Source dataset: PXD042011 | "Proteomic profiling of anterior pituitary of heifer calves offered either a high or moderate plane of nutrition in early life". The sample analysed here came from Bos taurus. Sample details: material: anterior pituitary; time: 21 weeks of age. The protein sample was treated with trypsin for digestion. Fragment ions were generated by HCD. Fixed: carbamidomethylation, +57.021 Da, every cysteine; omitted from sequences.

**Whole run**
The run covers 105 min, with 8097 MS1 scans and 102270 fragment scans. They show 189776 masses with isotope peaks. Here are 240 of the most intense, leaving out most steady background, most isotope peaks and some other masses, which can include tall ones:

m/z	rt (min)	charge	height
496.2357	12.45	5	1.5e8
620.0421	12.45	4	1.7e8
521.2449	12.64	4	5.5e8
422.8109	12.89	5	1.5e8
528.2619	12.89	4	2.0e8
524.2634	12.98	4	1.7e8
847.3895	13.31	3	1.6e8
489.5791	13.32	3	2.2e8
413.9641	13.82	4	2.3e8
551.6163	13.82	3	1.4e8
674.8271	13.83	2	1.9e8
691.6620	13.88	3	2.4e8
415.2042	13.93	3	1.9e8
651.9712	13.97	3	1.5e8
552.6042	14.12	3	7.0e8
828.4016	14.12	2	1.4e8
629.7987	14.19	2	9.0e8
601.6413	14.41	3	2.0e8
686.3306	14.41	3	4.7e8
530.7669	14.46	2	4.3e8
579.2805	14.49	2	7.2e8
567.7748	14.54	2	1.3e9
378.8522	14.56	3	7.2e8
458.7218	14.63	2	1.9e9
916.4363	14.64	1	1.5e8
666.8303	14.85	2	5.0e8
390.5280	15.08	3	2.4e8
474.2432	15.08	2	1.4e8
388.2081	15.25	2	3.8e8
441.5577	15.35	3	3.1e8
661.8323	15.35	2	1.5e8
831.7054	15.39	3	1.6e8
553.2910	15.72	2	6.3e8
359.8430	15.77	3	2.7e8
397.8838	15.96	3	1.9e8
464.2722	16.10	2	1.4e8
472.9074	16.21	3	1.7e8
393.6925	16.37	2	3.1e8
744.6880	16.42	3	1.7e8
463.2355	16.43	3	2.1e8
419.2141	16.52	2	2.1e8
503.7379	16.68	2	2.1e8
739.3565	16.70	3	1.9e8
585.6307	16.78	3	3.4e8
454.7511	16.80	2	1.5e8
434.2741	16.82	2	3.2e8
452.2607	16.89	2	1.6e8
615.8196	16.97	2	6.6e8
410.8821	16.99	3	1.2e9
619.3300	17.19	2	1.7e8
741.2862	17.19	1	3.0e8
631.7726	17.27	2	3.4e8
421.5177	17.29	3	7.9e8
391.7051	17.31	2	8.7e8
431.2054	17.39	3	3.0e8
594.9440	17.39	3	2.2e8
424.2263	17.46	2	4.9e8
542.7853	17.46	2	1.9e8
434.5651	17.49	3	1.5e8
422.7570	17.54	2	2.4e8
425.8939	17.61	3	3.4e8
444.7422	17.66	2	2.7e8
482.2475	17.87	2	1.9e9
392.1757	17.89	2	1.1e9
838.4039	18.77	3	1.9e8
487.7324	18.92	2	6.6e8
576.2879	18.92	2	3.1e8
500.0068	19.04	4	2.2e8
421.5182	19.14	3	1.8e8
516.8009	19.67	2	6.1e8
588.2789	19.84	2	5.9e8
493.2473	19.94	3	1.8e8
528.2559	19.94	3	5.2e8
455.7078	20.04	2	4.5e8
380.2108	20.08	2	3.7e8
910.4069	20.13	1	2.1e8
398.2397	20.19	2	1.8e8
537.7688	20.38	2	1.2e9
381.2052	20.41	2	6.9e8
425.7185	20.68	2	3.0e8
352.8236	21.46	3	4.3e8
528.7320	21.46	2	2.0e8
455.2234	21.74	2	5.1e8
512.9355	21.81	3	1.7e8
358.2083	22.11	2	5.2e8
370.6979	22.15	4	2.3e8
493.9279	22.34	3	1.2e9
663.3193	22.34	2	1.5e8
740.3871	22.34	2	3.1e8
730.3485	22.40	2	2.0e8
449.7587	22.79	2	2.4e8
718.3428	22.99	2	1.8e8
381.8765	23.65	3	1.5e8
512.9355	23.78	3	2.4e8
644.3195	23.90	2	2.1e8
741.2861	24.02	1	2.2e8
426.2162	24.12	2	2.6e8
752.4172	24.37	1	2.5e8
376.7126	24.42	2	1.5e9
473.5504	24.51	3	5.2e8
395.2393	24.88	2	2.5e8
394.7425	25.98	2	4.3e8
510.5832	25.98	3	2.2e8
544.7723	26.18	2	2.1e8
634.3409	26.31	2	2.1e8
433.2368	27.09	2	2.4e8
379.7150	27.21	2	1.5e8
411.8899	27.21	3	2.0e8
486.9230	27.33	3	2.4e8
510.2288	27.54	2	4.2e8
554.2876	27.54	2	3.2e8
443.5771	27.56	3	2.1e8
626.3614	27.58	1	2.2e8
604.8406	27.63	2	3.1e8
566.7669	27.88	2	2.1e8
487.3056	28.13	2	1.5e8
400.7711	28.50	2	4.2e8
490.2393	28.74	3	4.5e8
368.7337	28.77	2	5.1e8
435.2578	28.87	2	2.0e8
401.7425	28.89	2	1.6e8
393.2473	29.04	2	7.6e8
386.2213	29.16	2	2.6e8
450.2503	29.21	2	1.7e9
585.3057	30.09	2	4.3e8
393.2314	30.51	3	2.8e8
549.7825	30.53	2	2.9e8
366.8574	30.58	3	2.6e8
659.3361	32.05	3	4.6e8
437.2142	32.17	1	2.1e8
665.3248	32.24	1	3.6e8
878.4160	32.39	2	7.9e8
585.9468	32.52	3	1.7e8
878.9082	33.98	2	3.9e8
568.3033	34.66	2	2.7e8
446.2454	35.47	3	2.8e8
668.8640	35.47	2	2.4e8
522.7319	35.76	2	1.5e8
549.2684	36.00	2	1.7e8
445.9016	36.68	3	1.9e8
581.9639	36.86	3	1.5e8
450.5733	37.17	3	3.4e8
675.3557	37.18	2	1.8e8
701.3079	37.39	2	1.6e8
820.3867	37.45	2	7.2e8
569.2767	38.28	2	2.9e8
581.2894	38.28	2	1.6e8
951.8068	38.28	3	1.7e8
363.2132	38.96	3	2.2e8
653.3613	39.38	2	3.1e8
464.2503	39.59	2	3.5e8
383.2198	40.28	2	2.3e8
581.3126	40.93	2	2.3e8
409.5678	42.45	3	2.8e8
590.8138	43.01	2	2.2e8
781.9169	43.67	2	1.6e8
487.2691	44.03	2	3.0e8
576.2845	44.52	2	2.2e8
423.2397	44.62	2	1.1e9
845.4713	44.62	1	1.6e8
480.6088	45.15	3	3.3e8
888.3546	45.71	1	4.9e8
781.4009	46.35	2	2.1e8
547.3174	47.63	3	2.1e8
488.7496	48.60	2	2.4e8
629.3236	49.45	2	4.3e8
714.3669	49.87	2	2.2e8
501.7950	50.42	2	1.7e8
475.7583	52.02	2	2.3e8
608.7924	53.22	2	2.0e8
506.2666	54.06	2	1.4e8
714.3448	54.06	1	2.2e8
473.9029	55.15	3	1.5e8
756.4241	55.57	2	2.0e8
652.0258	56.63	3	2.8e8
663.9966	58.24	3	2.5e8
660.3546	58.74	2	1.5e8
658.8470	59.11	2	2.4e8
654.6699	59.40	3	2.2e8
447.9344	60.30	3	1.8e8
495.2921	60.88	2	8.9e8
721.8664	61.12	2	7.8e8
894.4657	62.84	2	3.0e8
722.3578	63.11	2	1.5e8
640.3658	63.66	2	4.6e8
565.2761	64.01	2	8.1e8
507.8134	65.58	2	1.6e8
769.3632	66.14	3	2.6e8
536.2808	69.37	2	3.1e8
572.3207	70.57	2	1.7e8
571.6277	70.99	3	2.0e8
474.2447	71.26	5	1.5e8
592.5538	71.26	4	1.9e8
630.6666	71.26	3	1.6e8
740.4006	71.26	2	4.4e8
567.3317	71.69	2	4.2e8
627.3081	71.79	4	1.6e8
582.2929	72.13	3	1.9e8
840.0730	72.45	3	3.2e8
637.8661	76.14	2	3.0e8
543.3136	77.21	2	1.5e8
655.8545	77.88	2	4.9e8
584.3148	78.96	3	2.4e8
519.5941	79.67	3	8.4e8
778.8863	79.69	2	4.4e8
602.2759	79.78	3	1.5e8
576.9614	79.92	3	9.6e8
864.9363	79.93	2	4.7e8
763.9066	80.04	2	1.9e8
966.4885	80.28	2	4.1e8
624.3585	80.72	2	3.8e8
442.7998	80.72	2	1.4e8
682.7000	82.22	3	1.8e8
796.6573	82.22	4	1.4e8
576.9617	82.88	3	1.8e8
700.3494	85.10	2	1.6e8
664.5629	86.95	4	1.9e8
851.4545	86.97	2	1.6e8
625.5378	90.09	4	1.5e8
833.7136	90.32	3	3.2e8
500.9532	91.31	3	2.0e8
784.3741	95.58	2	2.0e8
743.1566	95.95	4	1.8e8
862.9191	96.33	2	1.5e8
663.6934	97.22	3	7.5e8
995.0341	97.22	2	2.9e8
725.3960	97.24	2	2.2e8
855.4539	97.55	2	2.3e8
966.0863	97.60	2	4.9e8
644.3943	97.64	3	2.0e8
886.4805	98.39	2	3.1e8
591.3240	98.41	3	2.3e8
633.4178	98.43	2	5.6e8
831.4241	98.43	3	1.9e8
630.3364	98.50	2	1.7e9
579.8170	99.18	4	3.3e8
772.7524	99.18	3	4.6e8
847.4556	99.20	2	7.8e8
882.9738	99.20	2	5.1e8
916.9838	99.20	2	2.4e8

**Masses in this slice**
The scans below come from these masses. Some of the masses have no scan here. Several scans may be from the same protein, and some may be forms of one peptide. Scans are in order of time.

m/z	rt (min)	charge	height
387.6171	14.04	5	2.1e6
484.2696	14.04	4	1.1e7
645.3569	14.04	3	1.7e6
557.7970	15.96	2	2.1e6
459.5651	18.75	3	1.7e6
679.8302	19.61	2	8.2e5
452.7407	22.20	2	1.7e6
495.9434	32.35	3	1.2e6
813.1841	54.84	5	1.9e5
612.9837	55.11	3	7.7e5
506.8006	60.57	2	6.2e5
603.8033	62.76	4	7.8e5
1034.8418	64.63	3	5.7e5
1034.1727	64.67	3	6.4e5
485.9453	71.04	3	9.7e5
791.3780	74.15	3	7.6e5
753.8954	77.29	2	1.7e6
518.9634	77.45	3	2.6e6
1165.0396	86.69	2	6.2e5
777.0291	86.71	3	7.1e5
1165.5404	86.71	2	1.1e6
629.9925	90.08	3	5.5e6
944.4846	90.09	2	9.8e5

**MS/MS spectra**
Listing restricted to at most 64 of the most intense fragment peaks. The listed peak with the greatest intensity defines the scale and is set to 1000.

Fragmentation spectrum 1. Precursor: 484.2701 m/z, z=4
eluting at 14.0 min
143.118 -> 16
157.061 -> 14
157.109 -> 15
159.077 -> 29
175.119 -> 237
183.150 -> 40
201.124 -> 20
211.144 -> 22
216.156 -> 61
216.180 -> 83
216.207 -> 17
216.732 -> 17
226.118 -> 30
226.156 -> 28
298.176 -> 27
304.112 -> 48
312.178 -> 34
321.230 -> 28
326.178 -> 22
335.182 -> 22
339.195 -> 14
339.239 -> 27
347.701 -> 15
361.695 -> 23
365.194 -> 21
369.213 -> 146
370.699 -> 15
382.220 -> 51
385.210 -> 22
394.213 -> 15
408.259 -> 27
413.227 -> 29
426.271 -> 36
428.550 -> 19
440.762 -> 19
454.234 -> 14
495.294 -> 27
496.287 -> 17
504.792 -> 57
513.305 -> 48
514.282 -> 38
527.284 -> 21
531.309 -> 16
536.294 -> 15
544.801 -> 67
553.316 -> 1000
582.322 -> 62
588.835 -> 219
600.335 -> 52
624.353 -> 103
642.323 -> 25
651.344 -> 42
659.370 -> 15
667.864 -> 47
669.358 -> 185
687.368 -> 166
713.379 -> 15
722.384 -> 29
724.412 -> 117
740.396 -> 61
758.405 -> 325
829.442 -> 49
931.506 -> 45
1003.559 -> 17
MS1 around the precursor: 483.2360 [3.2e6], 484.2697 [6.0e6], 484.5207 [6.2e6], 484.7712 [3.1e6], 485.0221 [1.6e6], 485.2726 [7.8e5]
Annotated peaks: y1-H2O (157.109), internal SA (159.077), y1 (175.119), internal PL-CO (183.150), internal LS (201.124), internal PL (211.144), internal PQ (226.118), b2 (226.156), internal PLS (298.176), y2 (312.178), b3-H2O (321.230), b7-H2O++ (335.182), b3 (339.239), y9+++ (369.213), b8-H2O++ (370.699), internal PQR (382.220), internal PLSS (385.210), b4-H2O (408.259), y3 (413.227), b4 (426.271), y7++ (440.762), b5-H2O (495.294), y8++ (504.792), b5 (513.305), y9-NH3++ (544.801), y9++ (553.316), b6-H2O (582.322), y10++ (588.835), b6 (600.335), y11++ (624.353), a7 (659.370), y12++ (667.864), b7-H2O (669.358), b7 (687.368), y6 (724.412), b8-H2O (740.396), b8 (758.405), b9 (829.442)
ID: KPLSSSSAAPQRPITTHR [very high]

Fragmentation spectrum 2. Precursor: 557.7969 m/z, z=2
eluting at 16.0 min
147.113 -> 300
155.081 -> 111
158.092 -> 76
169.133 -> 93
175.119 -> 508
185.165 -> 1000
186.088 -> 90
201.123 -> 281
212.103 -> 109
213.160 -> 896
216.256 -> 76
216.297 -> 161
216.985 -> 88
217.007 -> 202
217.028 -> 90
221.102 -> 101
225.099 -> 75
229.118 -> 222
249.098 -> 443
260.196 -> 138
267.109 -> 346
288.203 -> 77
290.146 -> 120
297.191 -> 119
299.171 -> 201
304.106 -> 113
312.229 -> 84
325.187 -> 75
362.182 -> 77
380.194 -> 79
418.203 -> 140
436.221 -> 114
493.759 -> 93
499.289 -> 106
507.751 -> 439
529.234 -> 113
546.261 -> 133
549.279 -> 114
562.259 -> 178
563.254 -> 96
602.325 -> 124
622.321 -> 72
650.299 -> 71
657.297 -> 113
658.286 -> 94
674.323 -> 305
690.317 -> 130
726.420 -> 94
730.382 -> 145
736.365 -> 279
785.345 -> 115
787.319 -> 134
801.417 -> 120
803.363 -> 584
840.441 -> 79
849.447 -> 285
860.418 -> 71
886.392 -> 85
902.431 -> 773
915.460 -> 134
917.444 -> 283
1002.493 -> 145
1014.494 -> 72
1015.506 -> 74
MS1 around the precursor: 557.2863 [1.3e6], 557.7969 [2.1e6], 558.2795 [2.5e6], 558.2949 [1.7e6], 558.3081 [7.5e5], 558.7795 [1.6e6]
Annotated peaks: y1-NH3 (158.092), y1 (175.119), a2 (185.165), internal VE-CO (201.123), b2 (213.160), internal VE (229.118), y2 (290.146), b3 (312.229), y3 (418.203), y4-NH3 (529.234), y4 (546.261), prec-NH3++ (549.279), y5-NH3 (657.297), y5 (674.323), y6-H2O (785.345), y6 (803.363), y7 (902.431), y8 (1015.506)
ID: VLVEQQQDR [very high]

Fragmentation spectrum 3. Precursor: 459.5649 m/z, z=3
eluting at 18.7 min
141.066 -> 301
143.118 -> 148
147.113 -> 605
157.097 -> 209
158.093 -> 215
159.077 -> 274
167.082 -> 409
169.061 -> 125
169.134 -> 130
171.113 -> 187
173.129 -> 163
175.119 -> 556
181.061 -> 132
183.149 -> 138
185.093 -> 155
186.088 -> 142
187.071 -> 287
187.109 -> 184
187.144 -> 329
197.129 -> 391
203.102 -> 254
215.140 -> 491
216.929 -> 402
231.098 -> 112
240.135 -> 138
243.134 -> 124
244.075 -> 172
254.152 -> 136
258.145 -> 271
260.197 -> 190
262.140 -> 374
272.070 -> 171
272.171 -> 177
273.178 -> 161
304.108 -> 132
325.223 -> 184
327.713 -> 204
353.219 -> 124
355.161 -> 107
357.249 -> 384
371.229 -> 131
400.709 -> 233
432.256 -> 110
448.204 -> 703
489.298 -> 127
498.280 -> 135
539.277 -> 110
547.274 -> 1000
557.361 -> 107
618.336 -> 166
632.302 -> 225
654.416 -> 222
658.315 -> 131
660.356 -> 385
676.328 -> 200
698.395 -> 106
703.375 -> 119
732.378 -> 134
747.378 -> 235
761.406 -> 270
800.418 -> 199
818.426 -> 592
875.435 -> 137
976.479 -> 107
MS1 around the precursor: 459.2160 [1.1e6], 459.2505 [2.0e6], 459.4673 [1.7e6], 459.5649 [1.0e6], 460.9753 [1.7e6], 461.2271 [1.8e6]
Annotated peaks: a2 (143.118), y1-NH3 (158.093), b2 (171.113), y1 (175.119), y3 (489.298), y8++ (539.277), y4 (618.336), y10++ (632.302), y5 (747.378), y6 (875.435), y7 (976.479)
ID: LGETTQEEWKR [high]

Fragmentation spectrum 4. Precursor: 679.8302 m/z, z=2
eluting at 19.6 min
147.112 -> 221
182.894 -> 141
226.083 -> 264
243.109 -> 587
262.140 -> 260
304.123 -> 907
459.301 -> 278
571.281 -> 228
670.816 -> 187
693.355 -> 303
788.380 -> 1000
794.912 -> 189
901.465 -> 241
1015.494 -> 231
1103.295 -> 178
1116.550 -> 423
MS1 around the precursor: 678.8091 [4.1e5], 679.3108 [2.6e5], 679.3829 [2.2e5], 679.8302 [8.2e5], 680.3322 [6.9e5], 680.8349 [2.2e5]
Annotated peaks: y1 (147.112), b2-NH3 (226.083), b2 (243.109), y2 (262.140), b5 (571.281), prec-H2O++ (670.816), y7 (788.380), y8 (901.465), y9 (1015.494), y10 (1116.550)
ID: NQTNLPTDNVDK [very high]

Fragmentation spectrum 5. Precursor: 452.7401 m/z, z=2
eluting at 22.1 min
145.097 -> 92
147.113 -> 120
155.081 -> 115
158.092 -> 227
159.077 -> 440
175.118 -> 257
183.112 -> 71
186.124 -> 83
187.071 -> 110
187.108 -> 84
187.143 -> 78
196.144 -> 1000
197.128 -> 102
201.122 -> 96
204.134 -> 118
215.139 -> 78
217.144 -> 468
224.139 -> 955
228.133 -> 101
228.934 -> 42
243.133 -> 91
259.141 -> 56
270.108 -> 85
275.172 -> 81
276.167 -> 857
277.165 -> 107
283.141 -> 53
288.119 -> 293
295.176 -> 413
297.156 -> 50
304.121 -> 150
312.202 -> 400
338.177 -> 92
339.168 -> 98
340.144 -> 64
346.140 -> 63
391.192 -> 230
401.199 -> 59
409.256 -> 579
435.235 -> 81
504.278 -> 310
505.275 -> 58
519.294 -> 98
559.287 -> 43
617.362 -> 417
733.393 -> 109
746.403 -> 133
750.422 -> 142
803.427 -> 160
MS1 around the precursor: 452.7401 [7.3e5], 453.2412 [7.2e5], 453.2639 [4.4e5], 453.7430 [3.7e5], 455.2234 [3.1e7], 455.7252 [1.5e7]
Annotated peaks: y1-NH3 (158.092), b2 (159.077), y1 (175.118), y2-NH3 (259.141), b3-H2O (270.108), y2 (276.167), b3 (288.119), y3 (391.192), b4 (401.199), y4 (504.278), y5 (617.362), y6 (746.403), y7 (803.427)
ID: TGELIDTR [very high]

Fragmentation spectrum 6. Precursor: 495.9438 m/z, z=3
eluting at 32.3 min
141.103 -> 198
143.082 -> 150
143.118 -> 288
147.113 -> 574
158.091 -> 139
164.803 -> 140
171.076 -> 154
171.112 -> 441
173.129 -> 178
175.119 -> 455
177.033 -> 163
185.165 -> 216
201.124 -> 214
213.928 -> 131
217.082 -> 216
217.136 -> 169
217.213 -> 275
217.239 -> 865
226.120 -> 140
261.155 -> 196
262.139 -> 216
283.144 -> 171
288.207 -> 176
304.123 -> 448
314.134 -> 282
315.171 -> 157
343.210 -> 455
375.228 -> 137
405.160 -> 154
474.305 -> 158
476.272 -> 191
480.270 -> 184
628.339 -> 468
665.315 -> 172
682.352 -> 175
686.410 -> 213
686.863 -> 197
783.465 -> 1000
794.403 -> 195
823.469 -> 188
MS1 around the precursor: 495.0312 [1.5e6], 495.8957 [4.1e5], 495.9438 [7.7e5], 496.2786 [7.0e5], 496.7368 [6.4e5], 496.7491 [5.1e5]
Annotated peaks: a2 (143.118), y1 (147.113), b2 (171.112), y2 (262.139), y3 (375.228), internal SEST (405.160), y4 (476.272), y6 (686.410), y13++ (686.863), y7 (783.465)
ID: IGSESTKPPITLDK [very high]

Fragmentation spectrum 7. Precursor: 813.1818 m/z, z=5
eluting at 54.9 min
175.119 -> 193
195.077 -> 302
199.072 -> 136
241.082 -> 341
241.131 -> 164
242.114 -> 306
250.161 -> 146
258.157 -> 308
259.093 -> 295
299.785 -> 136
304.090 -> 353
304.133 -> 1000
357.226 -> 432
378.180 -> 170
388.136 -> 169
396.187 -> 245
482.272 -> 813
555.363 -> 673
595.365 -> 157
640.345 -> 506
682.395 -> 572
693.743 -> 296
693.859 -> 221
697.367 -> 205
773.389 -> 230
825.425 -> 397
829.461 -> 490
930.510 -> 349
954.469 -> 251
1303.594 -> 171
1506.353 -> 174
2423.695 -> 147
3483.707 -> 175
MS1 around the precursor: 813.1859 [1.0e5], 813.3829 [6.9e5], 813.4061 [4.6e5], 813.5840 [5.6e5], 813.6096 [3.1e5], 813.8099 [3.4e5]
Annotated peaks: y1 (175.119), b2-NH3 (241.131), b2 (258.157), b3 (357.226), internal EEE (388.136), y5 (555.363), b6 (640.345), b7 (697.367), b8 (825.425), b9 (954.469)
ID: TRVPGEGQEDEEEEEEEATVEAPKPDHFVQDPAVLR [low]

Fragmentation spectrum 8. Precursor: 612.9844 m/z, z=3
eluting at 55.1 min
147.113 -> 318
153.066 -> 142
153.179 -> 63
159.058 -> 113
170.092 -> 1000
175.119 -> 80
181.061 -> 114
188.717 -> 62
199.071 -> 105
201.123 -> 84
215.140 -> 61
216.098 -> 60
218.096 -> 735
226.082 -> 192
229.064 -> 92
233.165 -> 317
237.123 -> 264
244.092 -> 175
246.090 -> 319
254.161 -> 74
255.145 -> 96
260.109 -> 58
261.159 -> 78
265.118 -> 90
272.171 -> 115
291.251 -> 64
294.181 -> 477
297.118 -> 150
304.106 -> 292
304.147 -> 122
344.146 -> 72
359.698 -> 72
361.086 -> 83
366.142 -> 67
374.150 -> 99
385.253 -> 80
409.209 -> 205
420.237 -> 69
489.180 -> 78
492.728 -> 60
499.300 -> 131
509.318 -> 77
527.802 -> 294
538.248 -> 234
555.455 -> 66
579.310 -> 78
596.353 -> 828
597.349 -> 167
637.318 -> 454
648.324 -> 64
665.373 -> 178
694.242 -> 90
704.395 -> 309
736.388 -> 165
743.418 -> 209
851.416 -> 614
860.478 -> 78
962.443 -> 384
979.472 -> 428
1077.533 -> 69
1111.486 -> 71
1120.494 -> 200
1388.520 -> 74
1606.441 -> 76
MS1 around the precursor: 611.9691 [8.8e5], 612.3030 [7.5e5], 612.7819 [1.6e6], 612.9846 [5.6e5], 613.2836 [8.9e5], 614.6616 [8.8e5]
Annotated peaks: y1 (175.119), a2 (216.098), b2-H2O (226.082), b2 (244.092), y2-H2O (254.161), y2-NH3 (255.145), y2 (272.171), b3-H2O (297.118), y3 (385.253), y4 (499.300), y5 (596.353), y12++ (704.395), y6 (743.418)
ID: ENADPRPSVQFPNLPR [very high]
Probable second peptide in the scan: NMQDVVEDFK (2+, m/z 612.78): y1 (147.113), b2 (246.090), y2 (294.181), b3 (374.150), y3 (409.209), y4 (538.248), y5 (637.318), y6 (736.388), y7 (851.416), y8 (979.472)

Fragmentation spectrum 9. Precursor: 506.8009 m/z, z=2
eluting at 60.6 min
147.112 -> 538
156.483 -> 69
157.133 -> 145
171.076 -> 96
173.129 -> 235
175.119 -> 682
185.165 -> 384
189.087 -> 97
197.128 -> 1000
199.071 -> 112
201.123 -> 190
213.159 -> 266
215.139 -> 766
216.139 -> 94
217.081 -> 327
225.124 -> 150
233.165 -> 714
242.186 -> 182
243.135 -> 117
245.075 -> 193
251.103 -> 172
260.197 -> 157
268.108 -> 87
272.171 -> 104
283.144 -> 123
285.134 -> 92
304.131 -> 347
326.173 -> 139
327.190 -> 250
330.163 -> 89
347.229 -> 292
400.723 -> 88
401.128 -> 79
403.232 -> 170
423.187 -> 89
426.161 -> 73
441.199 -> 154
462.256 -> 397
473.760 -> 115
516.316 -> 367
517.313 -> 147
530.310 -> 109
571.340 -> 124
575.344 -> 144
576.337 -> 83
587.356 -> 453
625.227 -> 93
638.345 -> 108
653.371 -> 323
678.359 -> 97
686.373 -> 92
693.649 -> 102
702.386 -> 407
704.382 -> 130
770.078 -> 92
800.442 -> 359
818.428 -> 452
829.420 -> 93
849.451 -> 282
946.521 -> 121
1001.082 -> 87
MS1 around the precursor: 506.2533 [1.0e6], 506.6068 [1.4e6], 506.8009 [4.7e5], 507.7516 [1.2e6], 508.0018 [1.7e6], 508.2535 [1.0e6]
Annotated peaks: y1 (175.119), a2 (185.165), b2 (213.159), y5++ (327.190), y6++ (400.723), y3 (403.232), y4 (516.316), y5 (653.371), y6 (800.442)
ID: VLFHLLDR [very high]

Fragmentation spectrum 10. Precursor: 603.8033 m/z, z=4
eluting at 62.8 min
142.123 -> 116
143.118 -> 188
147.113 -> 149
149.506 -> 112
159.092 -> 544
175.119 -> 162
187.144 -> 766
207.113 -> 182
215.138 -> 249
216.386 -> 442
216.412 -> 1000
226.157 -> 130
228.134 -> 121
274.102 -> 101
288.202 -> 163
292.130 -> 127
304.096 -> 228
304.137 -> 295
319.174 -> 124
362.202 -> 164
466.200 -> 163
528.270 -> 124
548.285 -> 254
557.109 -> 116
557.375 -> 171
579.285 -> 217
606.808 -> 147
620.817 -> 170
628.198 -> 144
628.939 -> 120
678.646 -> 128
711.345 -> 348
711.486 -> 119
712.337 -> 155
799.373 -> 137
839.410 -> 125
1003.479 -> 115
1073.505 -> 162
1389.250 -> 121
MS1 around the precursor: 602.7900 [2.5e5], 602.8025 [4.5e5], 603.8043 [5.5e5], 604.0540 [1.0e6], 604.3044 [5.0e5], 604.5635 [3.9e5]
Annotated peaks: y1 (147.113), imm. W (159.092), a3 (226.157), y3 (362.202), y4 (548.285), b11++ (620.817), y5 (711.345), y6 (839.410), y8 (1073.505)
ID: GPVHIVHAENWVAYQYWNTK [high]

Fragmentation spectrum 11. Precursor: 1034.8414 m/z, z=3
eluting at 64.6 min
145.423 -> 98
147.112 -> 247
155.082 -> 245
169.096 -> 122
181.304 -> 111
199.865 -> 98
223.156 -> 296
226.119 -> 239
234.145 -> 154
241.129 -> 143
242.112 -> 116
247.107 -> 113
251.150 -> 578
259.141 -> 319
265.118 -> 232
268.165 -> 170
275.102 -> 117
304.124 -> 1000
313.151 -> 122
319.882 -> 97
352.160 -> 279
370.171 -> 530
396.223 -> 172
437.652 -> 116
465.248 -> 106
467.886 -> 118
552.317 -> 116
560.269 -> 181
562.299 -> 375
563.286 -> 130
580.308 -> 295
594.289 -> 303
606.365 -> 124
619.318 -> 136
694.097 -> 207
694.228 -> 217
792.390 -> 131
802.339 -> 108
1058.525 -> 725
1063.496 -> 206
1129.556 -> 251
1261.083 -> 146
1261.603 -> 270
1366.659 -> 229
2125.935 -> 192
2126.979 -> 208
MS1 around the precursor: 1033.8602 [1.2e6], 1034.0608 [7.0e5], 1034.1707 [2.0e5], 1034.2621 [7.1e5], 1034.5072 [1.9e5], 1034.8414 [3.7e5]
Annotated peaks: y1 (147.112), b2 (155.082), y2 (234.145), b3 (242.112), internal PAV (268.165), internal PSQ (313.151), b4-H2O (352.160), b4 (370.171), internal PAVQ (396.223), b6-H2O (562.299), b6-NH3 (563.286), b6 (580.308), y19++ (1063.496)
ID: GPSQPLPAVQPSGPINMEETRPEGSYFSK via the M+2 peak [high]

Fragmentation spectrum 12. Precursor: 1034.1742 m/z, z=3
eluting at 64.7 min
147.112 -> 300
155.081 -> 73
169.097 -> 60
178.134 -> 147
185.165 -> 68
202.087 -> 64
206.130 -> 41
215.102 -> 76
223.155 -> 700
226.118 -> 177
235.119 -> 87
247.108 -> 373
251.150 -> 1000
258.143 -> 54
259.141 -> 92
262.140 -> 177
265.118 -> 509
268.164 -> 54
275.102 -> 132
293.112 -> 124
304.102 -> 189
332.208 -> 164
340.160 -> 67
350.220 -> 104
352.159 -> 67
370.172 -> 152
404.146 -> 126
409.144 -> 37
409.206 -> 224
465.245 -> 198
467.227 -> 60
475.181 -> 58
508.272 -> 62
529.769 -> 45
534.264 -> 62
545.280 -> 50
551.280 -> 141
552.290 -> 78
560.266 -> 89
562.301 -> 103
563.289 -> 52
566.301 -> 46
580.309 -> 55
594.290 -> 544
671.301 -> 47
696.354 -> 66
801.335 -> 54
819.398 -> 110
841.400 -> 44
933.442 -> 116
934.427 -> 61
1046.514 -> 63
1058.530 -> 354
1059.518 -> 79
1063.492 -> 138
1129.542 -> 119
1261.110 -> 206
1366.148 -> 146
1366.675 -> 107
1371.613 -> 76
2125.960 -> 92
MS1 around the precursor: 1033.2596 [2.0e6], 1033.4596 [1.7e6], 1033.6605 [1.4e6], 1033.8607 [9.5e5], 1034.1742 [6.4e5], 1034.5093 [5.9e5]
Annotated peaks: y1 (147.112), b2 (155.081), b4-H2O (352.159), b4 (370.172), b5 (467.227), b6-H2O (562.301), b6-NH3 (563.289), b6 (580.309), y6-NH3 (671.301), y16-NH3++ (934.427), y19++ (1063.492), y23++ (1261.110), y25++ (1366.148), y19 (2125.960)
ID: GPSQPLPAVQPSGPINMEETRPEGSYFSK [low]

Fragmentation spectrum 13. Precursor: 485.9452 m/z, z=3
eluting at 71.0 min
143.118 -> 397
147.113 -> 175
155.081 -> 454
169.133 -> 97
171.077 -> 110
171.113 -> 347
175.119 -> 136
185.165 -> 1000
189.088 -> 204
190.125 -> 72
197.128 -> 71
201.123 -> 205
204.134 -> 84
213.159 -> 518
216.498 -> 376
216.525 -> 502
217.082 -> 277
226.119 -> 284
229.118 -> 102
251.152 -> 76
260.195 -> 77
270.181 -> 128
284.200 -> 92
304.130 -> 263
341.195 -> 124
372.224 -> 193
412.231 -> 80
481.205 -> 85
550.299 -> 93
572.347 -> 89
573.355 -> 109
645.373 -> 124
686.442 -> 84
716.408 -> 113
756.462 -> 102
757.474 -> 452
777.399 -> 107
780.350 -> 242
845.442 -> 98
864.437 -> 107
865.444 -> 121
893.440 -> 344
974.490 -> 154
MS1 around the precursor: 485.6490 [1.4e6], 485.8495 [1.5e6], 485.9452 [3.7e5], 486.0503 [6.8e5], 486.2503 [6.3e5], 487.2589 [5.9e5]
Annotated peaks: y1 (147.113), a2 (185.165), b2 (213.159), y2 (260.195), internal VVA (270.181), y5 (645.373), y6 (716.408), y7 (845.442), y8 (974.490)
ID: LVVAVEEAFTHIK [very high]

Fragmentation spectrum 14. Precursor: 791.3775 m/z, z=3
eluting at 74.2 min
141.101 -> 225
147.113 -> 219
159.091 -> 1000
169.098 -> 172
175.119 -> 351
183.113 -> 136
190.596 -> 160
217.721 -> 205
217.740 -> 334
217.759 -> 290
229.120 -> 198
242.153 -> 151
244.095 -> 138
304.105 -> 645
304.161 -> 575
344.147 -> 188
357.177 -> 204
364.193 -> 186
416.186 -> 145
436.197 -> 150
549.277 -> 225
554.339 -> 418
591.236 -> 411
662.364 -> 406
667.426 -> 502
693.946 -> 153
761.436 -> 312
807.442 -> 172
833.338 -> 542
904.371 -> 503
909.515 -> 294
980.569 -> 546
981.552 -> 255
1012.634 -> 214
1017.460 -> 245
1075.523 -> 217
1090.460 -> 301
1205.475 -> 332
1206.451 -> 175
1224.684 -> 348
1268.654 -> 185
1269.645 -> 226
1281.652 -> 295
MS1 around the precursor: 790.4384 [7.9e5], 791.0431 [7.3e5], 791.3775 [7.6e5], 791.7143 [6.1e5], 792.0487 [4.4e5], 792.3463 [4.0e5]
Annotated peaks: imm. W (159.091), y1 (175.119), y2 (304.161), b6 (554.339), y5 (591.236), b7 (667.426), y7 (833.338), y8 (904.371), b10 (909.515), b11 (980.569), y9 (1090.460), y10 (1205.475), b13 (1281.652)
ID: RGGGLLIGGQAWDWANQGDDER via the M+1 peak [very high]

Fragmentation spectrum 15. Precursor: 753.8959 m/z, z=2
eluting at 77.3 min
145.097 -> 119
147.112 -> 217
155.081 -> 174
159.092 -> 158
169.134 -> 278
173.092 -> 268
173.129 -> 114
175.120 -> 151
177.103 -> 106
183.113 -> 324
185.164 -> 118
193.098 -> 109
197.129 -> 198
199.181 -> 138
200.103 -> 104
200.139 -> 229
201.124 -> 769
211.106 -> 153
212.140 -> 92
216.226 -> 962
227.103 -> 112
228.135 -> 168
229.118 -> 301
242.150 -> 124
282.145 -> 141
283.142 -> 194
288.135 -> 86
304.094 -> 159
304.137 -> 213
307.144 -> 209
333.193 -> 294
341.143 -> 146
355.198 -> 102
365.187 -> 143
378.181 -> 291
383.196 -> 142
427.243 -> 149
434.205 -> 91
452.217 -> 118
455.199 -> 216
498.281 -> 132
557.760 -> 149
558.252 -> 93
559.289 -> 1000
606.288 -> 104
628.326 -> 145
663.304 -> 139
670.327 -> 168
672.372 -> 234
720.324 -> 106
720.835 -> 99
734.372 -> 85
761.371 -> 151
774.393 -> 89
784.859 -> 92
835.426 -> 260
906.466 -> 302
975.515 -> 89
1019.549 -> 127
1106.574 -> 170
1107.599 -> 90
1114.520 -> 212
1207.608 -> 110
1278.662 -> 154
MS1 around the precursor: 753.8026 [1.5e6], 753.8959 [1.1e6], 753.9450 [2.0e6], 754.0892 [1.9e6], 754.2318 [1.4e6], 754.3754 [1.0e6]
Annotated peaks: y1 (147.112), imm. W (159.092), a2 (201.124), b2-H2O (211.106), b2 (229.118), b3-H2O (282.145), y2 (333.193), b4-H2O (383.196), y4 (559.289), y5 (672.372), b8 (835.426), y7 (906.466), y8 (1019.549), y9 (1106.574), y11 (1278.662)
ID: EVATSLAYLPEWK [very high]

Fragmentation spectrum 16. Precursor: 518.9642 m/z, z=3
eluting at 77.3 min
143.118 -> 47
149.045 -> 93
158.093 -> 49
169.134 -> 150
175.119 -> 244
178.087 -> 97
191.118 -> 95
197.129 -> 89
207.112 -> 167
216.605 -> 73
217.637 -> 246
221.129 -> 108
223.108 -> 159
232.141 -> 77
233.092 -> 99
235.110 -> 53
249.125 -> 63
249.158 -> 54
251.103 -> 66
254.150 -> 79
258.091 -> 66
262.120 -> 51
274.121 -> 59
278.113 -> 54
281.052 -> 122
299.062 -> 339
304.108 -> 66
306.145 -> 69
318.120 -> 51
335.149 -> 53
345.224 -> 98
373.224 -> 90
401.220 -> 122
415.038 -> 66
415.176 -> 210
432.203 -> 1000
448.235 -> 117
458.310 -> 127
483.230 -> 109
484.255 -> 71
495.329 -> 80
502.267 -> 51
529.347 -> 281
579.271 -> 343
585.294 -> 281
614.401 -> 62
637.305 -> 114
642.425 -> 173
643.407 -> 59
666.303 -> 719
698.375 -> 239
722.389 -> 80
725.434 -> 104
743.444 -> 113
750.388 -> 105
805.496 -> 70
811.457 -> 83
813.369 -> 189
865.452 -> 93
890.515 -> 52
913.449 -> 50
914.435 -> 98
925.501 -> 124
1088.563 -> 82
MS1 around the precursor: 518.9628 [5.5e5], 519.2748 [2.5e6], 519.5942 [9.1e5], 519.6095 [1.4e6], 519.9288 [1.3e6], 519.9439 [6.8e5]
Annotated peaks: y1-NH3 (158.093), y1 (175.119), y2 (232.141), y3 (345.224), y4 (458.310), b5 (483.230), y5 (529.347), b7 (637.305), y6 (642.425), a8 (722.389), b8 (750.388), y7 (805.496), b9 (913.449)
ID: GRPGDPGLYLALLGR [very high]

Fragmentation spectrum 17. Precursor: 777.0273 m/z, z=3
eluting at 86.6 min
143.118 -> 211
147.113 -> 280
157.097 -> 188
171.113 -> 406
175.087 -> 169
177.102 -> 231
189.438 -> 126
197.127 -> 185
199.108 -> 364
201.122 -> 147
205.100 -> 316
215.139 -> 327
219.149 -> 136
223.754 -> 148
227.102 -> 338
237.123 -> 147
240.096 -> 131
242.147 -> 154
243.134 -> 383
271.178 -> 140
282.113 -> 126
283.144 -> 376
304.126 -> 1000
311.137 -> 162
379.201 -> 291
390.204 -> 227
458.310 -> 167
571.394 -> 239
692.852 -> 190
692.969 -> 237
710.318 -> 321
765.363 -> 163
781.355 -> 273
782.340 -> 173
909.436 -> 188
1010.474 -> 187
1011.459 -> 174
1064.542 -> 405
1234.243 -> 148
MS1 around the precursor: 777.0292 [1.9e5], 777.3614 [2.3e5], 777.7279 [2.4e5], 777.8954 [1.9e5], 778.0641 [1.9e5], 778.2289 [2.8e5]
Annotated peaks: y1 (147.113), a2 (283.144), b2 (311.137), y3 (379.201), y6 (710.318), y14-H2O++ (765.363), y7 (781.355), b7 (782.340), y9 (1010.474)
ID: FYGEDGLPTPELTQAEAMMTK [high]

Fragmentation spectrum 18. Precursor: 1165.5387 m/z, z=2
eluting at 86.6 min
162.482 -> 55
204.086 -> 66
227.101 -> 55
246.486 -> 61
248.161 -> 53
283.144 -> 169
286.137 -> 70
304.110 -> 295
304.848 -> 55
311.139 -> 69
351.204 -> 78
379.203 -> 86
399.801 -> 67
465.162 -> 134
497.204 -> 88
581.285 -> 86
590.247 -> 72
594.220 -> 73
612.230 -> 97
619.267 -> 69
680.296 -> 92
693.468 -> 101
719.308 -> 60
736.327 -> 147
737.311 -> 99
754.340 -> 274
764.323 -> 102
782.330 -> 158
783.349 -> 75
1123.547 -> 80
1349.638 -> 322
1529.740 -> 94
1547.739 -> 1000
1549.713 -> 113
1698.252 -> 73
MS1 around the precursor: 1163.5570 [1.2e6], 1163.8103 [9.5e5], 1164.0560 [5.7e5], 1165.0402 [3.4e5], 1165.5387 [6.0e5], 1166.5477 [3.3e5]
Annotated peaks: internal PE (227.101), y2 (248.161), a2 (283.144), internal DGL (286.137), b2 (311.139), y3 (379.203), internal YGED (465.162), b4 (497.204), y5 (581.285), b5-H2O (594.220), b5 (612.230), a7 (754.340), b7-H2O (764.323), b7 (782.330), y10 (1123.547), y12 (1349.638), y14-H2O (1529.740), y14 (1547.739)
ID: FYGEDGLPTPELTQAEAMMTK via the M+1 peak [high]

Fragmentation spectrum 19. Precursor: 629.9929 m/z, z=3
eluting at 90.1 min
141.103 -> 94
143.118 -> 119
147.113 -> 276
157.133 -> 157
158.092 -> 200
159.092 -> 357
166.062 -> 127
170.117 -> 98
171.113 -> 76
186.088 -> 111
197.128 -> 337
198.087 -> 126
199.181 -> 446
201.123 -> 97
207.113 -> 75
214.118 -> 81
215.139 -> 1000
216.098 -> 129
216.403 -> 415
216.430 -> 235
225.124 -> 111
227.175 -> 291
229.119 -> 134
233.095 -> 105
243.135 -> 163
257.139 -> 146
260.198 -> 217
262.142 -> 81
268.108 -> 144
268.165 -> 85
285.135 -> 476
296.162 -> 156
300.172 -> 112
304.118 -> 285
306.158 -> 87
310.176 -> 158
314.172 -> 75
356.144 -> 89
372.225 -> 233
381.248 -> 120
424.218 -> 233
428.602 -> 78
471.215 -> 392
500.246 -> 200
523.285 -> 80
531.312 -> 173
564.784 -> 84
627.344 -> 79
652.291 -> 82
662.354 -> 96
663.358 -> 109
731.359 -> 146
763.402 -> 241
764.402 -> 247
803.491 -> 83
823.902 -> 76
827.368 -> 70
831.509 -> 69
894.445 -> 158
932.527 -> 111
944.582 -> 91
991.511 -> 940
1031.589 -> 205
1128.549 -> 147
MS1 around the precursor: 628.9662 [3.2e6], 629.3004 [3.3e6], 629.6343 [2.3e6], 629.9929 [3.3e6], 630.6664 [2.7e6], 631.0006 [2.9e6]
Annotated peaks: y1 (147.113), imm. W (159.092), a2 (215.139), b2-H2O (225.124), b2 (243.135), b3-H2O (296.162), y2 (310.176), b3 (314.172), internal PEE (356.144), y3 (424.218), internal WFH (471.215), y4 (523.285), y9++ (564.784), y11++ (731.359), y7 (894.445), y8 (991.511), y9 (1128.549)
ID: EIALWFHPEELVNYK [very high]

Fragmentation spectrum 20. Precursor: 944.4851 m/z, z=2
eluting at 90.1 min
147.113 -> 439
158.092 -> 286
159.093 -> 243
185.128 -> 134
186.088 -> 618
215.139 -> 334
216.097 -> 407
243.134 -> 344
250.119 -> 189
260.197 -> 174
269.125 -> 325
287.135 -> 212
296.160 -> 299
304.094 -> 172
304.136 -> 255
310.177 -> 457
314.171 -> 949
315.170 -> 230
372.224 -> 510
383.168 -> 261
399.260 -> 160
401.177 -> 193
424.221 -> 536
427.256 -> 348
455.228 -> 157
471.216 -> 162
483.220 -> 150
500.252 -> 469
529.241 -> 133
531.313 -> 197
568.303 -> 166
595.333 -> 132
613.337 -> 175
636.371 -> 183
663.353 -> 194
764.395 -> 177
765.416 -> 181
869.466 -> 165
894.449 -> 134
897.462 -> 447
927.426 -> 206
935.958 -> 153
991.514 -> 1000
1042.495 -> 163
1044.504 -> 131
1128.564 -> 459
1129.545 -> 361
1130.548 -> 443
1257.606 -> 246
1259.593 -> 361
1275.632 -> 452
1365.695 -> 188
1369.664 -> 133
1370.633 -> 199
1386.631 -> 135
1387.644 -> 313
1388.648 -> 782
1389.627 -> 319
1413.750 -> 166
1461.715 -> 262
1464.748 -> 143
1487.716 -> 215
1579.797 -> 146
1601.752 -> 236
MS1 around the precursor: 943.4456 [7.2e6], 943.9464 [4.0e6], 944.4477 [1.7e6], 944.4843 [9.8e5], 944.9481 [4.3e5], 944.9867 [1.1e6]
Same neutral mass as scan 19, in a different charge state and at about the same time. Recurring here: that scan's b2, b3, y1, y2, y3, y7, y8 and y9.
Annotated peaks: y1 (147.113), imm. W (159.093), internal IA (185.128), a2 (215.139), b2 (243.134), b3-H2O (296.160), y2 (310.177), b3 (314.171), a4 (399.260), y3 (424.221), b4 (427.256), internal WFH (471.216), b5 (613.337), y5 (636.371), y6 (765.416), a7 (869.466), y7 (894.449), b7 (897.462), y8 (991.514), y9 (1128.564), y10 (1275.632), b11 (1365.695), y11 (1461.715), b12 (1464.748)
ID: EIALWFHPEELVNYK [very high]

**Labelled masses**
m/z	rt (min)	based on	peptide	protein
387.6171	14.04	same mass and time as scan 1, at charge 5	KPLSSSSAAPQRPITTHR	MAPRE1
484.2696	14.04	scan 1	KPLSSSSAAPQRPITTHR	MAPRE1
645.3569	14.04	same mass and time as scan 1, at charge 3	KPLSSSSAAPQRPITTHR	MAPRE1
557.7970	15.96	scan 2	VLVEQQQDR	DDI2
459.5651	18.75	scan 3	LGETTQEEWKR	TCAF1
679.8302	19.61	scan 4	NQTNLPTDNVDK	TCAF1
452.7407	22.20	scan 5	TGELIDTR	FAM3C
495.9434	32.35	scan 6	IGSESTKPPITLDK	MON2
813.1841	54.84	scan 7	TRVPGEGQEDEEEEEEEATVEAPKPDHFVQDPAVLR (uncertain)	ASCC2, if the peptide is right
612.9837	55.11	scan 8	ENADPRPSVQFPNLPR	DDI2
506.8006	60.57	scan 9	VLFHLLDR	MON2
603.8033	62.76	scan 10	GPVHIVHAENWVAYQYWNTK	EMC1
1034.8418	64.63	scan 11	GPSQPLPAVQPSGPINMEETRPEGSYFSK via the M+2 peak	PALM2
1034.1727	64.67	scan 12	GPSQPLPAVQPSGPINMEETRPEGSYFSK (uncertain)	PALM2, if the peptide is right
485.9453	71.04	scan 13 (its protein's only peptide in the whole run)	LVVAVEEAFTHIK	VANGL2 (rests on one peptide)
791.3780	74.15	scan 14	RGGGLLIGGQAWDWANQGDDER via the M+1 peak	TCAF1
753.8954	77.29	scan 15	EVATSLAYLPEWK	a variant or close relative of TCAF1
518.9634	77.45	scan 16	GRPGDPGLYLALLGR	CYB5D2
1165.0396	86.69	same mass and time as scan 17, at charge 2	FYGEDGLPTPELTQAEAMMTK	CYB5D2
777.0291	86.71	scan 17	FYGEDGLPTPELTQAEAMMTK	CYB5D2
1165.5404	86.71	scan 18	FYGEDGLPTPELTQAEAMMTK via the M+1 peak	CYB5D2
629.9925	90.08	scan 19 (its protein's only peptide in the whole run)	EIALWFHPEELVNYK	NME1-1 (rests on one peptide)
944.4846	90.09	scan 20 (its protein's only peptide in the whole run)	EIALWFHPEELVNYK	NME1-1 (rests on one peptide)

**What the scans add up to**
- Scans 2 and 8: 2 peptides of DNA damage inducible 1 homolog 2 (DDI2, G3MYQ6). These scans cover residues 78-93 and 174-182 of its 1021 residues.
- Scans 3, 4, 14 and 15: 4 peptides of TRPM8 channel-associated factor 1 (TCAF1, A5PJN5) or of its close relatives.
- Scans 6 and 9: 2 peptides of Protein MON2 homolog (MON2, A0AAA9T6Y7). These scans cover residues 1073-1080 and 1254-1267 of its 1721 residues.
- Scans 16, 17 and 18: 2 peptides of Membrane-associated progesterone receptor component 1 (CYB5D2, E1BLU0). These scans cover residues 48-62 and 137-157 of its 263 residues.